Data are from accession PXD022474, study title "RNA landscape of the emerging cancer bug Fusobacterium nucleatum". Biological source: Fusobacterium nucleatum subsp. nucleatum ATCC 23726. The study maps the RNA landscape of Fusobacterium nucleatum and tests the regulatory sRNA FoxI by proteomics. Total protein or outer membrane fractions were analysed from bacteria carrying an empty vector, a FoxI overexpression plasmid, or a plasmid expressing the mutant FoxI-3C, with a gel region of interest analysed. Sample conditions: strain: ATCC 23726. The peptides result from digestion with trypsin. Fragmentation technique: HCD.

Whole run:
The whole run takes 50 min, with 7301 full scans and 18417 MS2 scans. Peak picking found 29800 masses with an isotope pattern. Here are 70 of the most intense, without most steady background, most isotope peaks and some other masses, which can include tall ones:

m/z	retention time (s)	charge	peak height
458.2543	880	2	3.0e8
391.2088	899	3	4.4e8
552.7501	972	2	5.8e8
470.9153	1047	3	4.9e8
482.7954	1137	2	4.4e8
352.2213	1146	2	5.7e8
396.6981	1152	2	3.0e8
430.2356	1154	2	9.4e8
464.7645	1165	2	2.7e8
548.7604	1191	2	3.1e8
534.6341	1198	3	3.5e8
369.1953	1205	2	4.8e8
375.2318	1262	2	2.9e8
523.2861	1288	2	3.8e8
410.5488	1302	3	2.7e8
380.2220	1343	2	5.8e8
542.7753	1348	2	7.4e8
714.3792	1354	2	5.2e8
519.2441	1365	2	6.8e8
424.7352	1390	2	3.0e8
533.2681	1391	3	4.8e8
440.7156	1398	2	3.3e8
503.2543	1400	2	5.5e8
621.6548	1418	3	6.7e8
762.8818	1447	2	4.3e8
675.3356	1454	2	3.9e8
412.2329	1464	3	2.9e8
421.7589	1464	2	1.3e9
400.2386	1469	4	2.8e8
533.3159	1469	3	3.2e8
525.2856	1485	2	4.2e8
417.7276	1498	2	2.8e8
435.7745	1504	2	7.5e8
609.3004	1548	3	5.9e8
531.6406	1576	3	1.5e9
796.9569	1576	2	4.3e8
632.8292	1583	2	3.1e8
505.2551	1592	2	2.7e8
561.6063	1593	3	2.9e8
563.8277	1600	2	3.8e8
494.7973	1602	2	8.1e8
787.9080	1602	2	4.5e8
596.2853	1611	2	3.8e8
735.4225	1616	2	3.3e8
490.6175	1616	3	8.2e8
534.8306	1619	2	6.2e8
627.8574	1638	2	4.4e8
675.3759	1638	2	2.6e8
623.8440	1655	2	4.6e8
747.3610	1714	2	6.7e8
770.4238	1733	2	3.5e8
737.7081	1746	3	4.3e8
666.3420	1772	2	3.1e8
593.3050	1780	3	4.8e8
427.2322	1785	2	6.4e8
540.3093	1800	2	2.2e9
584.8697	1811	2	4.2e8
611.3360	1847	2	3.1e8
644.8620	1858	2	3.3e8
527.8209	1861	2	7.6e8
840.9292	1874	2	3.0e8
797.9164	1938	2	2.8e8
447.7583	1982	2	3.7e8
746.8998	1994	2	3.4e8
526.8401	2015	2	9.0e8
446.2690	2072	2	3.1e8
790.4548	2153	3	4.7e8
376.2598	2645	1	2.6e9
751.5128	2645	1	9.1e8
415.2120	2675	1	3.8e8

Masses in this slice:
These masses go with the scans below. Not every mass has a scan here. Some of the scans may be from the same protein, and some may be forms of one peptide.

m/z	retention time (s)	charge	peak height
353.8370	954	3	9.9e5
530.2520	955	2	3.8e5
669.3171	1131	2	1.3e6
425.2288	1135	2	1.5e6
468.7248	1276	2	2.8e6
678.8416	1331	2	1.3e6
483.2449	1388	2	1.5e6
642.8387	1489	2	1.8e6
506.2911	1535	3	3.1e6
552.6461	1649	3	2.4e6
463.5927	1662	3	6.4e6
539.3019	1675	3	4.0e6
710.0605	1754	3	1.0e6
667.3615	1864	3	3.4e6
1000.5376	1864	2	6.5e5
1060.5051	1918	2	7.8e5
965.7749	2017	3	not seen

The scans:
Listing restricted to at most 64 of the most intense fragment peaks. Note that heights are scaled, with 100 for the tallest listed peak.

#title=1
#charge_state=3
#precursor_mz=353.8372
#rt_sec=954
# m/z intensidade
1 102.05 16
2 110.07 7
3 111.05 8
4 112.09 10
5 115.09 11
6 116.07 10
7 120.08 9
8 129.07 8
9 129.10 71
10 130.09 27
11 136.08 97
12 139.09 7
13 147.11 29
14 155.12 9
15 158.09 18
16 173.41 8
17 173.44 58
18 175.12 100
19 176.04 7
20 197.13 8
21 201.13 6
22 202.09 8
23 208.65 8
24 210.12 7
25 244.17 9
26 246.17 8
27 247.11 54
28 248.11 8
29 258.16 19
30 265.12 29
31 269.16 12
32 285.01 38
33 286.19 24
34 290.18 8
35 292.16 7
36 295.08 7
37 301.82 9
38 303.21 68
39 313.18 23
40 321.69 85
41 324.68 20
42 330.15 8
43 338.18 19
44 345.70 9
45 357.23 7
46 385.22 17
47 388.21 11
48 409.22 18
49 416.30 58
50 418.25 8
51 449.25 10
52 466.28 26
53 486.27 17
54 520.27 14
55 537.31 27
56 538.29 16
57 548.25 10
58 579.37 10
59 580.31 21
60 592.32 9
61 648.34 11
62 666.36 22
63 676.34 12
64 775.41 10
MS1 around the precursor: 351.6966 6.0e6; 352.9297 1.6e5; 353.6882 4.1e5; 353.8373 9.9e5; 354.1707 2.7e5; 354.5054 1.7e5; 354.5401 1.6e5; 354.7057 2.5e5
Peak identities: y1 +K at 147.11; y2 +R at 303.21; y3 +Y at 466.28; y4 +A at 537.31; y4++ at 269.16; y5 +E at 666.36; b2 +M[+15.9949]M[+15.9949] at 295.08; y1-H2O at 129.10; y1-NH3 at 130.09; y2-NH3 at 286.19; y3-NH3 at 449.25; y5-H2O++ at 324.68; b3-CH4SO at 330.15; immonium E at 102.05; immonium R-NH3 at 112.09; immonium Y at 136.08
Likeliest peptide: M[+15.9949]M[+15.9949]VEAYRK
Posterior probability: 0.99
From: 4-hydroxy-3-methylbut-2-en-1-yl diphosphate synthase (flavodoxin) (ispG, Q8RG40)

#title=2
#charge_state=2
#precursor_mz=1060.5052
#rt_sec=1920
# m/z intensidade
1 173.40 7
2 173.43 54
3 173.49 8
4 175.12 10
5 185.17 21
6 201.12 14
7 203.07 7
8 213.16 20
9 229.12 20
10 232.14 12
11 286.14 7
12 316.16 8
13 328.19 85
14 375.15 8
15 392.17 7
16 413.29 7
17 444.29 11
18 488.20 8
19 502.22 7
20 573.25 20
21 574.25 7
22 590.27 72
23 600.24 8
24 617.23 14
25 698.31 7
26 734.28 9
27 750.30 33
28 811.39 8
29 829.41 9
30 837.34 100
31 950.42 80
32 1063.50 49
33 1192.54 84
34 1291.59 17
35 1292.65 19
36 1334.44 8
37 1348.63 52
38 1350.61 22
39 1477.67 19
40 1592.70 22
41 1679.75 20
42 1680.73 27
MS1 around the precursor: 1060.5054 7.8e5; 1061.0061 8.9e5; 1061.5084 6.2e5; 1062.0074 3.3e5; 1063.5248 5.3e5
Peak identities: y1 +R at 175.12; y2 +G at 232.14; y3 +C[+57.0215] at 392.17; y5 +PT at 590.27; y6 +C[+57.0215] at 750.30; y7 +S at 837.34; y8 +I at 950.42; y9 +I at 1063.50; y10 +E at 1192.54; y11 +V at 1291.59; y12 +G at 1348.63; y13 +E at 1477.67; y14 +D at 1592.70; y15 +S at 1679.75; b2 +VL at 213.16; b3 +D at 328.19; y3-NH3 at 375.15; y5-NH3 at 573.25; b8-H2O at 811.39; a2 at 185.17; internal-LS at 201.12; internal-SD at 203.07; internal-LD at 229.12
Likeliest peptide: VLDLSDEGVEIISC[+57.0215]PTC[+57.0215]GR
Posterior probability: 0.99
From: 4-hydroxy-3-methylbut-2-en-1-yl diphosphate synthase (flavodoxin) (ispG, Q8RG40)

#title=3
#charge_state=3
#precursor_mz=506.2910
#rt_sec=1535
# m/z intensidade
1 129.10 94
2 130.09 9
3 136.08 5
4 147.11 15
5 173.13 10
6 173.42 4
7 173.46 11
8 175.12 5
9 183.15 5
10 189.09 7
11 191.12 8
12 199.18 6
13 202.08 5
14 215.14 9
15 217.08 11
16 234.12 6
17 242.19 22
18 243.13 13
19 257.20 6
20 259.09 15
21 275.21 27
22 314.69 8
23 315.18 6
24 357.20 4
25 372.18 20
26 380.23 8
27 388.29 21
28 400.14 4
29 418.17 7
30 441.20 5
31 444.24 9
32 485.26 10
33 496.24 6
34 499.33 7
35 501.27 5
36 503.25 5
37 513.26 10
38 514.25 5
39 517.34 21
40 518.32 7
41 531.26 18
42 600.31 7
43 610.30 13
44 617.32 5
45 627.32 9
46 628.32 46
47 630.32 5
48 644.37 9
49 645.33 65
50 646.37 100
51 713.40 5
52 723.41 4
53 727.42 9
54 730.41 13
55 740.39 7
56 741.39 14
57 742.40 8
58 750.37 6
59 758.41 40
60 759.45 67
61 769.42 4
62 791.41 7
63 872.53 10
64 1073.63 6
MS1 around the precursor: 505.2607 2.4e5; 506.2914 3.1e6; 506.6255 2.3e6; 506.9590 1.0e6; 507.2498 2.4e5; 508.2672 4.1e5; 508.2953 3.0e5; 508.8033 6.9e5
Peak identities: y1 +K at 147.11; y2 +K at 275.21; y3 +L at 388.29; y4 +E at 517.34; y5 +E at 646.37; y6 +L at 759.45; y6++ at 380.23; y7 +L at 872.53; y9 +SN at 1073.63; b4 at 444.24; b6 +SN at 645.33; b7 +L at 758.41; y1-H2O at 129.10; y1-NH3 at 130.09; y2-H2O at 257.20; y4-H2O at 499.33; y5-H2O++ at 314.69; y5-NH3++ at 315.18; b5-H2O at 513.26; b5-NH3 at 514.25; b6-H2O at 627.32; b7-H2O at 740.39; b7-NH3 at 741.39; a6 at 617.32; a7 at 730.41; internal-SE-CO at 189.09; internal-SN at 202.08; internal-LE-CO at 215.14; internal-SE at 217.08; internal-LK at 242.19; internal-LE at 243.13; internal-EE at 259.09; internal-LEE at 372.18; internal-LLEE at 485.26
Likeliest peptide: KVSESNLLEELKK
Posterior probability: 0.90
Alternatives: KVSENSLLEELKK 0.10
From: 4-hydroxy-3-methylbut-2-en-1-yl diphosphate synthase (flavodoxin) (ispG, Q8RG40)

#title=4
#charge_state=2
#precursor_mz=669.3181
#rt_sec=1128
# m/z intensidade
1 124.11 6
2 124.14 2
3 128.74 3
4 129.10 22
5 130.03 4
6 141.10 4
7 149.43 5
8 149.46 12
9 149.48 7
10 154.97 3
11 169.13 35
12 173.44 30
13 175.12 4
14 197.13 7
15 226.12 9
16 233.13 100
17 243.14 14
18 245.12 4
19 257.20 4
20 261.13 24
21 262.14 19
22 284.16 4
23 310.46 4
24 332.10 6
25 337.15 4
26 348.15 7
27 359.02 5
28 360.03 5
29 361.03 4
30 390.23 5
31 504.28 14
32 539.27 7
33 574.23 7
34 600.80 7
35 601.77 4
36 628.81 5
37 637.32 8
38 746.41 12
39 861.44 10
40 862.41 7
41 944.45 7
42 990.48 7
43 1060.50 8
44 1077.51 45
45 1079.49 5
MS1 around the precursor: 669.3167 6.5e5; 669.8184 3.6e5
Peak identities: y2 +KD at 262.14; y3 +K at 390.23; y4 +N at 504.28; y6 +LE at 746.41; y7 +D at 861.44; y8 +E at 990.48; y9 +S at 1077.51; b2 +M[+15.9949]I at 261.13; b3 +S at 348.15; y2-NH3 at 245.12; b2-CH4SO at 197.13; b3-CH4SO at 284.16; b5-H2O at 574.23; a2 at 233.13; prec-CH4SO++ at 637.32; internal-NK at 243.14
Likeliest peptide: M[+15.9949]ISEDLENKKD
Posterior probability: 0.99
From: 4-hydroxy-3-methylbut-2-en-1-yl diphosphate synthase (flavodoxin) (ispG, Q8RG40)

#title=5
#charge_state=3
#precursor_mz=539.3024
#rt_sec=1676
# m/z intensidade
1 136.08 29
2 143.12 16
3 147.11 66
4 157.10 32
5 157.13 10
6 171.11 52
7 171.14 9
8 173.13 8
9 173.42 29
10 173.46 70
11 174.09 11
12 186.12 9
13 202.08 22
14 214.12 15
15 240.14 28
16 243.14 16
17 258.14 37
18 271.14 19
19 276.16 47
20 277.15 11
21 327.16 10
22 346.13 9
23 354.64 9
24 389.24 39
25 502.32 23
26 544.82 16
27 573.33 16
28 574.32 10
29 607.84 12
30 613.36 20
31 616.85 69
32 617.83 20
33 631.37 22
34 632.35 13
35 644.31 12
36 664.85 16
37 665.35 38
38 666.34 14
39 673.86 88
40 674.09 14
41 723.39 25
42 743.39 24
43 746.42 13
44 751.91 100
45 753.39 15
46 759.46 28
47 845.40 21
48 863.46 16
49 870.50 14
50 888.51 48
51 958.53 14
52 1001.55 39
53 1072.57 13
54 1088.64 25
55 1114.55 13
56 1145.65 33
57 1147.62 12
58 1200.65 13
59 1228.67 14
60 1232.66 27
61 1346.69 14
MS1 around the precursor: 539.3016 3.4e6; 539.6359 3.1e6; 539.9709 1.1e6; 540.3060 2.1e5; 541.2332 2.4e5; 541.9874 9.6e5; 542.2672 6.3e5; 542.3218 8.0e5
Peak identities: y1 +K at 147.11; y2 +E at 276.16; y3 +L at 389.24; y4 +I at 502.32; y5 +E at 631.37; y6 +K at 759.46; y7 +E at 888.51; y9 +SI at 1088.64; y9++ at 544.82; y10 +G at 1145.65; y10++ at 573.33; y11 +S at 1232.66; y11++ at 616.85; y12 +N at 1346.69; y12++ at 673.86; y13++ +V at 723.39; y14++ +G at 751.91; b2 +IG at 171.11; y2-H2O at 258.14; y5-H2O at 613.36; y7-H2O at 870.50; y11-H2O++ at 607.84; y12-H2O++ at 664.85; y12-NH3++ at 665.35; y14-NH3++ at 743.39; a2 at 143.12; internal-GV at 157.10; internal-NS-CO at 174.09; internal-VN-CO at 186.12; internal-NS at 202.08; internal-VN at 214.12; internal-IE at 243.14; internal-GVN at 271.14
Likeliest peptide: IGVNSGSIEKEILEK
Posterior probability: 0.99
From: 4-hydroxy-3-methylbut-2-en-1-yl diphosphate synthase (flavodoxin) (ispG, Q8RG40)

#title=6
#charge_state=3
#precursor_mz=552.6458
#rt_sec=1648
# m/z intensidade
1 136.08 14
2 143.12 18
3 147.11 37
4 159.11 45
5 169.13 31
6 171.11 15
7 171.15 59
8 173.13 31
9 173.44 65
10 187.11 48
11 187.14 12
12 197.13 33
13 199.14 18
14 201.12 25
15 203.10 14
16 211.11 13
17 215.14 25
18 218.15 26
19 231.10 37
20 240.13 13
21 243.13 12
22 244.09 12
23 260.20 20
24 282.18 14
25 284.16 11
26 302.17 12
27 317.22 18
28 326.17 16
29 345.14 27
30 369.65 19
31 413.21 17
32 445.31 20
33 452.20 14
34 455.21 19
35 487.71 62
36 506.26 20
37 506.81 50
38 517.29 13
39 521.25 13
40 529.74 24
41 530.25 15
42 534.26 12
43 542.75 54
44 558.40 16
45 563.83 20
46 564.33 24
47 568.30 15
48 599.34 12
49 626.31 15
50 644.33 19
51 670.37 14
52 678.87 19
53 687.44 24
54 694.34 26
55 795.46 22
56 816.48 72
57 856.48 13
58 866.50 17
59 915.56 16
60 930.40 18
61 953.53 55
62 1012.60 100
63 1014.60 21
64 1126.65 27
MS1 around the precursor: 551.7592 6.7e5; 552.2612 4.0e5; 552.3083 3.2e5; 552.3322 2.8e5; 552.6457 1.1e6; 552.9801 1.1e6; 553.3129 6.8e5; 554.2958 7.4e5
Peak identities: y1 +K at 147.11; y2 +A at 218.15; y3 +V at 317.22; y3++ at 159.11; y4 +K at 445.31; y5 +I at 558.40; y6 +E at 687.44; y7 +E at 816.48; y8 +V at 915.56; y9 +P at 1012.60; y9++ at 506.81; y10 +N at 1126.65; y10++ at 563.83; y12++ +TE at 678.87; b2 +VS at 187.11; b6 at 644.33; b12++ at 670.37; y2-NH3 at 201.12; b3-H2O at 282.18; b6-H2O at 626.31; internal-SLT-H2O at 284.16; internal-SLT at 302.17; internal-PVE at 326.17; internal-TEN at 345.14; internal-PVEE at 455.21; y10++ 13C at 564.33
Likeliest peptide: VSLTENPVEEIKVAK
Posterior probability: 0.99
From: 4-hydroxy-3-methylbut-2-en-1-yl diphosphate synthase (flavodoxin) (ispG, Q8RG40)

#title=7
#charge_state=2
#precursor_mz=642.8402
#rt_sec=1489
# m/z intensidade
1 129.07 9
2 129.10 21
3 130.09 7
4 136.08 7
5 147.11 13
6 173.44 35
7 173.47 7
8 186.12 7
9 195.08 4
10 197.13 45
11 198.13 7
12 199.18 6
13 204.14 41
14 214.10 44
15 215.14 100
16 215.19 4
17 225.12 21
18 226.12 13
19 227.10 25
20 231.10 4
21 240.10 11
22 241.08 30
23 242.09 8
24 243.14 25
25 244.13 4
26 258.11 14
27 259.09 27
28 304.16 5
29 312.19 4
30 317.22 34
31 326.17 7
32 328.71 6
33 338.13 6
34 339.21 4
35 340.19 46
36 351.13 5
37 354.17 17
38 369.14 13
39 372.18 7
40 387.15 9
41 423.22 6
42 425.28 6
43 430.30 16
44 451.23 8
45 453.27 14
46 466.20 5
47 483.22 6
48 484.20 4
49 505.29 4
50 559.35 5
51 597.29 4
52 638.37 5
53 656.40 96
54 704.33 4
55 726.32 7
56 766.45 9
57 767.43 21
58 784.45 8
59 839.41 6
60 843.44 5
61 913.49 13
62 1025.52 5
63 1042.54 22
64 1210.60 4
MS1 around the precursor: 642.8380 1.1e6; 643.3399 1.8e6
Peak identities: y1 +K at 147.11; y2 +G at 204.14; y3 +I at 317.22; y4 +I at 430.30; y5 +E at 559.35; y6 +P at 656.40; y6++ at 328.71; y7 +Q at 784.45; y8 +E at 913.49; y9 +E at 1042.54; b2 +EI at 243.14; b3 +E at 372.18; b6 +EQP at 726.32; y1-H2O at 129.10; y1-NH3 at 130.09; y2-H2O at 186.12; y7-H2O at 766.45; y7-NH3 at 767.43; y9-NH3 at 1025.52; b2-H2O at 225.12; b3-H2O at 354.17; b4-H2O at 483.22; a2 at 215.14; internal-QP at 226.12; internal-PE at 227.10; internal-EE-CO at 231.10; internal-EQ-H2O at 240.10; internal-EE-H2O at 241.08; internal-EQ at 258.11; internal-EE at 259.09; internal-PEI at 340.19; internal-EEQ-H2O at 369.14; internal-EEQ at 387.15; internal-PEII at 453.27; internal-EEQP at 484.20
Likeliest peptide: EIEEQPEIIGK
Posterior probability: 0.99
From: Glutamine--fructose-6-phosphate aminotransferase [isomerizing] (glmS, D5RD94)

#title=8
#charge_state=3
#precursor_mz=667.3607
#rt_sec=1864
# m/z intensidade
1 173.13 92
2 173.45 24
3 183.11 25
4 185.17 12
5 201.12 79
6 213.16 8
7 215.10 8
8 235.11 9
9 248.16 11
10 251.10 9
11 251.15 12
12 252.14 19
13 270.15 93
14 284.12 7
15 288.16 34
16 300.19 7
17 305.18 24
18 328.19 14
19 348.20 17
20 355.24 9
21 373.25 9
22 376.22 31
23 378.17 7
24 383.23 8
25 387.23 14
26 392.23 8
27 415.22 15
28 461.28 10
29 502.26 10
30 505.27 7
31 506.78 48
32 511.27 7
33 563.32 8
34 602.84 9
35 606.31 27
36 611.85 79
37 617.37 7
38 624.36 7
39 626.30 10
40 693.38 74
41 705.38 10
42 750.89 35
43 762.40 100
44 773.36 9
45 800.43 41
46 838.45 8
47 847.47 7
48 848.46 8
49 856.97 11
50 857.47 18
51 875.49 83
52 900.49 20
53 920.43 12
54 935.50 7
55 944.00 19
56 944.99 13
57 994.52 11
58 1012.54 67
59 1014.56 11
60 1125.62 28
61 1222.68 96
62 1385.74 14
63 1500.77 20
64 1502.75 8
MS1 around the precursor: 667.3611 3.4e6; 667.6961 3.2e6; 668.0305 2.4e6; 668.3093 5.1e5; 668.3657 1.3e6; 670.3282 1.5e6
Peak identities: y2 +TK at 248.16; y3 +G at 305.18; y4 +A at 376.22; y5 +E at 505.27; y6 +T at 606.31; y7 +V at 705.38; y8 +G at 762.40; y9 +L at 875.49; y10 +H at 1012.54; y10++ at 506.78; y11 +L at 1125.62; y11++ at 563.32; y12 +P at 1222.68; y12++ at 611.85; y13 +Y at 1385.74; y13++ at 693.38; y14 +D at 1500.77; y14++ at 750.89; y15++ +V at 800.43; y16++ +L at 856.97; y17++ +S at 900.49; y18++ +S at 944.00; b2 +IS at 201.12; b3 +S at 288.16; b16++ at 848.46; y9-H2O at 857.47; y10-H2O at 994.52; y12-H2O++ at 602.84; y18-NH3++ at 935.50; b2-H2O at 183.11; b3-H2O at 270.15; b4-H2O at 383.23; a2 at 173.13; internal-LV-CO at 185.17; internal-LV at 213.16; internal-VD at 215.10; internal-LH at 251.15; internal-LVD at 328.19; internal-PLH at 348.20; internal-VDY at 378.17; internal-SSLV at 387.23; internal-SLVD at 415.22; internal-YPLH at 511.27
Likeliest peptide: ISSLVDYPLHLGVTEAGTK
Posterior probability: 0.99
From: 4-hydroxy-3-methylbut-2-en-1-yl diphosphate synthase (flavodoxin) (ispG, Q8RG40)

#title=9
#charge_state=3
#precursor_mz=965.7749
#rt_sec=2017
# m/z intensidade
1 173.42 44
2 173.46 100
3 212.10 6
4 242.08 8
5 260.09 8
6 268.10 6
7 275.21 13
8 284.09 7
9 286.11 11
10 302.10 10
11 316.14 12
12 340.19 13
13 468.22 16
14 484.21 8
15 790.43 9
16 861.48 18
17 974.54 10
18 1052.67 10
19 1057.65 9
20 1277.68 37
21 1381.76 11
Peak identities: nothing assigned
Likeliest peptide: unassigned

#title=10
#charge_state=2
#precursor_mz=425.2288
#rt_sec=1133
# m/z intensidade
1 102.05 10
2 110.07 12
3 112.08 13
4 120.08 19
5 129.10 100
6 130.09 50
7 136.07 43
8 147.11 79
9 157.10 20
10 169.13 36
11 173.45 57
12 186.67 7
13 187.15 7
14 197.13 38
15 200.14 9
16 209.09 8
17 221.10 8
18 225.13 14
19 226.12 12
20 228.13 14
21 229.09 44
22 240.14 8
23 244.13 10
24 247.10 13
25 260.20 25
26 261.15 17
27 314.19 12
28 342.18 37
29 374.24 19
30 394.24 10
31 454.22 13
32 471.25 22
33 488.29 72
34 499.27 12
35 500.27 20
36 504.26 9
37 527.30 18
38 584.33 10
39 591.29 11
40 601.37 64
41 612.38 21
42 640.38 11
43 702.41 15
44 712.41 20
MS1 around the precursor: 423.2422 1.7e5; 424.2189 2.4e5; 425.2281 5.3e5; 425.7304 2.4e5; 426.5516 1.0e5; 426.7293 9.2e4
Peak identities: y1 +K at 147.11; y2 +I at 260.20; y3 +N at 374.24; y4 +N at 488.29; y5 +I at 601.37; y6 +T at 702.41; y1-H2O at 129.10; y1-NH3 at 130.09; y4-NH3 at 471.25; a2 at 221.10; internal-INN at 342.18
Likeliest peptide: M[+15.9949]TINNIK
Posterior probability: 0.99
From: 4-hydroxy-3-methylbut-2-en-1-yl diphosphate synthase (flavodoxin) (ispG, Q8RG40)

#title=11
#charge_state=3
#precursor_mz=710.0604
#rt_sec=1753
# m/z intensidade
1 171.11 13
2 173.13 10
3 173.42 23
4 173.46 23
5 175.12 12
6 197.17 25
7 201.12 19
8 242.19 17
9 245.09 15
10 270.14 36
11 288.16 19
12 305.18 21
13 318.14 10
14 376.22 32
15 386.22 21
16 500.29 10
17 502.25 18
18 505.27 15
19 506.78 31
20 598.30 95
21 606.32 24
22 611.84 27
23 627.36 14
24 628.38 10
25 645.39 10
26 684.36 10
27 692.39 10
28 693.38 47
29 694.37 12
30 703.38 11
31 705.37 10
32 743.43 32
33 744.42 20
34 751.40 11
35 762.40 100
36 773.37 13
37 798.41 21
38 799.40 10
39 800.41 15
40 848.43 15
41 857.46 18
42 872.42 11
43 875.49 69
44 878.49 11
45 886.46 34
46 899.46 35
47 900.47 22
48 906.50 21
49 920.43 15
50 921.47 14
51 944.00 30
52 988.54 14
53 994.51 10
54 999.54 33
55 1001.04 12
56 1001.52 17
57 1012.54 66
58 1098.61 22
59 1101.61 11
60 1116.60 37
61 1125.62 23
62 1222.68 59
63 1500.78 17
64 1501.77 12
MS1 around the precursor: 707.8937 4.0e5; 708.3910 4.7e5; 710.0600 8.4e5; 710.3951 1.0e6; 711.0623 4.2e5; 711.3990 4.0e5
Relative to scan 8, this peptide measures about 128.10 Da heavier. Shared peaks include that scan's y11, y12, y12++, y13++, y14, y15++, y17++ and y18++.
Peak identities: y3 +GTK at 305.18; y4 +A at 376.22; y5 +E at 505.27; y6 +T at 606.32; y7 +V at 705.37; y8 +G at 762.40; y9 +L at 875.49; y10 +H at 1012.54; y10++ at 506.78; y11 +L at 1125.62; y12 +P at 1222.68; y12++ at 611.84; y13++ +Y at 693.38; y14 +D at 1500.78; y15++ +V at 800.41; y17++ +SL at 900.47; y18++ +S at 944.00; b2 +KI at 242.19; b7 at 743.43; b8 +Y at 906.50; b11++ +PLH at 627.36; y3-NH3 at 288.16; y9-H2O at 857.46; y10-H2O at 994.51; y13-H2O++ at 684.36; b10-H2O at 1098.61; b13-H2O++ at 703.38; internal-LG at 171.11; internal-IS-CO at 173.13; internal-IS at 201.12
Likeliest peptide: KISSLVDYPLHLGVTEAGTK
Posterior probability: 0.99
From: 4-hydroxy-3-methylbut-2-en-1-yl diphosphate synthase (flavodoxin) (ispG, Q8RG40)

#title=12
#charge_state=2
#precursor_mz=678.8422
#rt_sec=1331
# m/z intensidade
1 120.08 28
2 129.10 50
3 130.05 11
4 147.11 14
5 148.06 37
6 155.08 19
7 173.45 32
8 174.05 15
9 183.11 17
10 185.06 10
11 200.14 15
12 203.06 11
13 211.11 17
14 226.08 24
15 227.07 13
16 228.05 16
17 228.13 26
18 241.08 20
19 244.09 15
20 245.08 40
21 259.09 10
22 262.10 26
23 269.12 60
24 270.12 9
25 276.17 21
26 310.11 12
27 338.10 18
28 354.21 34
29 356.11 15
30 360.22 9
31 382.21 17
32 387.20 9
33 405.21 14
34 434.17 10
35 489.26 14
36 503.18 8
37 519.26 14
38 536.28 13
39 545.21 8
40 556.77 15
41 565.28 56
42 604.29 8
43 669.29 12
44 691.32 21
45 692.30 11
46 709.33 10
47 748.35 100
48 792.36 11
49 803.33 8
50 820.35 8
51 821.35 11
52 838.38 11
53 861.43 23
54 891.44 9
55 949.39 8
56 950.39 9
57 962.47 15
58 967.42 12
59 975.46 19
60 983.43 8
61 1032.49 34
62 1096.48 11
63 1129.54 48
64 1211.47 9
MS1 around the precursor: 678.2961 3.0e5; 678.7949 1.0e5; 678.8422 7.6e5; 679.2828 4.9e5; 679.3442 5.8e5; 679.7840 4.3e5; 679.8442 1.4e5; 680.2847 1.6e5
Peak identities: y1 +K at 147.11; y3 +NV at 360.22; y4 +E at 489.26; y5 +D at 604.29; y6 +S at 691.32; y7 +G at 748.35; y8 +I at 861.43; y9 +N at 975.46; y10 +G at 1032.49; y11 +P at 1129.54; y11++ at 565.28; b2 +IN at 228.13; b4 +PG at 382.21; y1-H2O at 129.10; y11-NH3++ at 556.77; b2-NH3 at 211.11; a2 at 200.14; a4 at 354.21; internal-NPG at 269.12
Likeliest peptide: INPGNIGSDENVK
Posterior probability: 0.99
From: 4-hydroxy-3-methylbut-2-en-1-yl diphosphate synthase (flavodoxin) (ispG, Q8RG40)

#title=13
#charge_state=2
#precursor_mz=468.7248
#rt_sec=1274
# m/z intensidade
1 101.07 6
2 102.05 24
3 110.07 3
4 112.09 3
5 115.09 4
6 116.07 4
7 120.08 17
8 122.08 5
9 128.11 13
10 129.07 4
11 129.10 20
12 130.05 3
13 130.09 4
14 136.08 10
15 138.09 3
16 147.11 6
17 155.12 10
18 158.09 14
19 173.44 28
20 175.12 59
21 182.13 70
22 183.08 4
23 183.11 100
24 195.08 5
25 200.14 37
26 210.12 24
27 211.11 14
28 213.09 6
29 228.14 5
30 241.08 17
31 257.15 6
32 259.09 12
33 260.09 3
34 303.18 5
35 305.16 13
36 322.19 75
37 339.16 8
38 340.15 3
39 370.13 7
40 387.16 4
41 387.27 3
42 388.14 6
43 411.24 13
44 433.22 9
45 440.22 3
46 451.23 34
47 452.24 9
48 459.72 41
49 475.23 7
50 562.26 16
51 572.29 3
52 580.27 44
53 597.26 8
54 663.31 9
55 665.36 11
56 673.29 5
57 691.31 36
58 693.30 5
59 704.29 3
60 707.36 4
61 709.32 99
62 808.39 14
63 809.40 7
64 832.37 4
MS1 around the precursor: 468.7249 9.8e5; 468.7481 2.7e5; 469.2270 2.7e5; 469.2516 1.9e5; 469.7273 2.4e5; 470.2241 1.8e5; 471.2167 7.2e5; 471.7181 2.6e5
Peak identities: y1 +R at 175.12; y2 +F at 322.19; y3 +E at 451.23; y4 +E at 580.27; y5 +E at 709.32; y6 +V at 808.39; b2 +QV at 228.14; y1-NH3 at 158.09; y2-NH3 at 305.16; y3-H2O at 433.22; y4-H2O at 562.26; y5-H2O at 691.31; b2-H2O at 210.12; b2-NH3 at 211.11; b3-H2O at 339.16; b3-NH3 at 340.15; b5-H2O at 597.26; a1 at 101.07; a2 at 200.14; prec-H2O++ at 459.72; internal-EE-H2O at 241.08; internal-EE at 259.09; internal-EEE-H2O at 370.13; internal-EEE at 388.14; immonium E at 102.05; immonium R-NH3 at 112.09; immonium F at 120.08
Likeliest peptide: QVEEEFR
Posterior probability: 0.99
From: 4-hydroxy-3-methylbut-2-en-1-yl diphosphate synthase (flavodoxin) (ispG, Q8RG40)

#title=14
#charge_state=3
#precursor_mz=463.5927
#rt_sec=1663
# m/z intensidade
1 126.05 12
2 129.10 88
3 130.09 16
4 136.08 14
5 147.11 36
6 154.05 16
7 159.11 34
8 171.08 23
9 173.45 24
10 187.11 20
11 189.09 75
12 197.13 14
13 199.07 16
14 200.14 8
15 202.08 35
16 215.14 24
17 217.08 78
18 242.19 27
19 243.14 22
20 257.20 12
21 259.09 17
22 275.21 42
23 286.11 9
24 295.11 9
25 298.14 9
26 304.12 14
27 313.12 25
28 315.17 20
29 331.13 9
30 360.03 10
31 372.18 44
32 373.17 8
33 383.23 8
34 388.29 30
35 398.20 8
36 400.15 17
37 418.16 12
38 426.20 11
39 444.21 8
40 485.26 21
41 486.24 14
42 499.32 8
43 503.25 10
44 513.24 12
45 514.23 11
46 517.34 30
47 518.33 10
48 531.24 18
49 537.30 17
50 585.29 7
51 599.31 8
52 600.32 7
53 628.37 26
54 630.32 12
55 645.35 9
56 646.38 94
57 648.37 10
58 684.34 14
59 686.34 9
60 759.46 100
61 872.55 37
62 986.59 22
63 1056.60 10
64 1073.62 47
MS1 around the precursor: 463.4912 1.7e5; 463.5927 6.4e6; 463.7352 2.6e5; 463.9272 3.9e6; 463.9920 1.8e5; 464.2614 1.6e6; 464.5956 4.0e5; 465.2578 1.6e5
Against scan 3, this peptide measures about 128.09 Da lighter. Shared peaks include that scan's y1, y2, y3, y4, y5, y6, y7 and y9. Moved by the same mass: that scan's b7 to 630.32 (b6 here).
Peak identities: y1 +K at 147.11; y2 +K at 275.21; y3 +L at 388.29; y4 +E at 517.34; y5 +E at 646.38; y6 +L at 759.46; y7 +L at 872.55; y8 +N at 986.59; y9 +S at 1073.62; y11++ +SE at 645.35; b2 +VS at 187.11; b6 at 630.32; y1-H2O at 129.10; y1-NH3 at 130.09; y2-H2O at 257.20; y4-H2O at 499.32; y5-H2O at 628.37; y9-NH3 at 1056.60; b3-H2O at 298.14; a2 at 159.11; internal-SES at 304.12; internal-ESN-H2O at 313.12; internal-SNL at 315.17; internal-ESN at 331.13; internal-LEE at 372.18; internal-SESN at 418.16; internal-ESNL at 444.21; internal-LLEE at 485.26
Likeliest peptide: VSESNLLEELKK
Posterior probability: 0.95
Alternatives: VSENSLLEELKK 0.05
From: 4-hydroxy-3-methylbut-2-en-1-yl diphosphate synthase (flavodoxin) (ispG, Q8RG40)

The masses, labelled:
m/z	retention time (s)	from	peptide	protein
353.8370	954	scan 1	M[+15.9949]M[+15.9949]VEAYRK	ispG
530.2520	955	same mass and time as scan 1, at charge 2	M[+15.9949]M[+15.9949]VEAYRK	ispG
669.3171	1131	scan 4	M[+15.9949]ISEDLENKKD	ispG
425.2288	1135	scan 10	M[+15.9949]TINNIK	ispG
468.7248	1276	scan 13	QVEEEFR	ispG
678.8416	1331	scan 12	INPGNIGSDENVK	ispG
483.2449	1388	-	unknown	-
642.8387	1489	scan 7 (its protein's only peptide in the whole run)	EIEEQPEIIGK	glmS (rests on one peptide)
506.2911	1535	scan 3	KVSESNLLEELKK	ispG
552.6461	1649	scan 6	VSLTENPVEEIKVAK	ispG
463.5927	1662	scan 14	VSESNLLEELKK	ispG
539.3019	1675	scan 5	IGVNSGSIEKEILEK	ispG
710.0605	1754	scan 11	KISSLVDYPLHLGVTEAGTK	ispG
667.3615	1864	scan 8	ISSLVDYPLHLGVTEAGTK	ispG
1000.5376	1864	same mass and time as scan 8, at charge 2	ISSLVDYPLHLGVTEAGTK	ispG
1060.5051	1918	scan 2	VLDLSDEGVEIISC[+57.0215]PTC[+57.0215]GR	ispG
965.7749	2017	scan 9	unknown	-

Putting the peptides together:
- Scans 1, 2, 3, 4, 5, 6, 8, 10, 11, 12, 13 and 14: 12 peptides of 4-hydroxy-3-methylbut-2-en-1-yl diphosphate synthase (flavodoxin) (ispG, Q8RG40). These scans cover residues 54-60, 100-112, 127-141, 180-206, 231-245, 250-268, 279-285 and 331-354 of its 354 residues.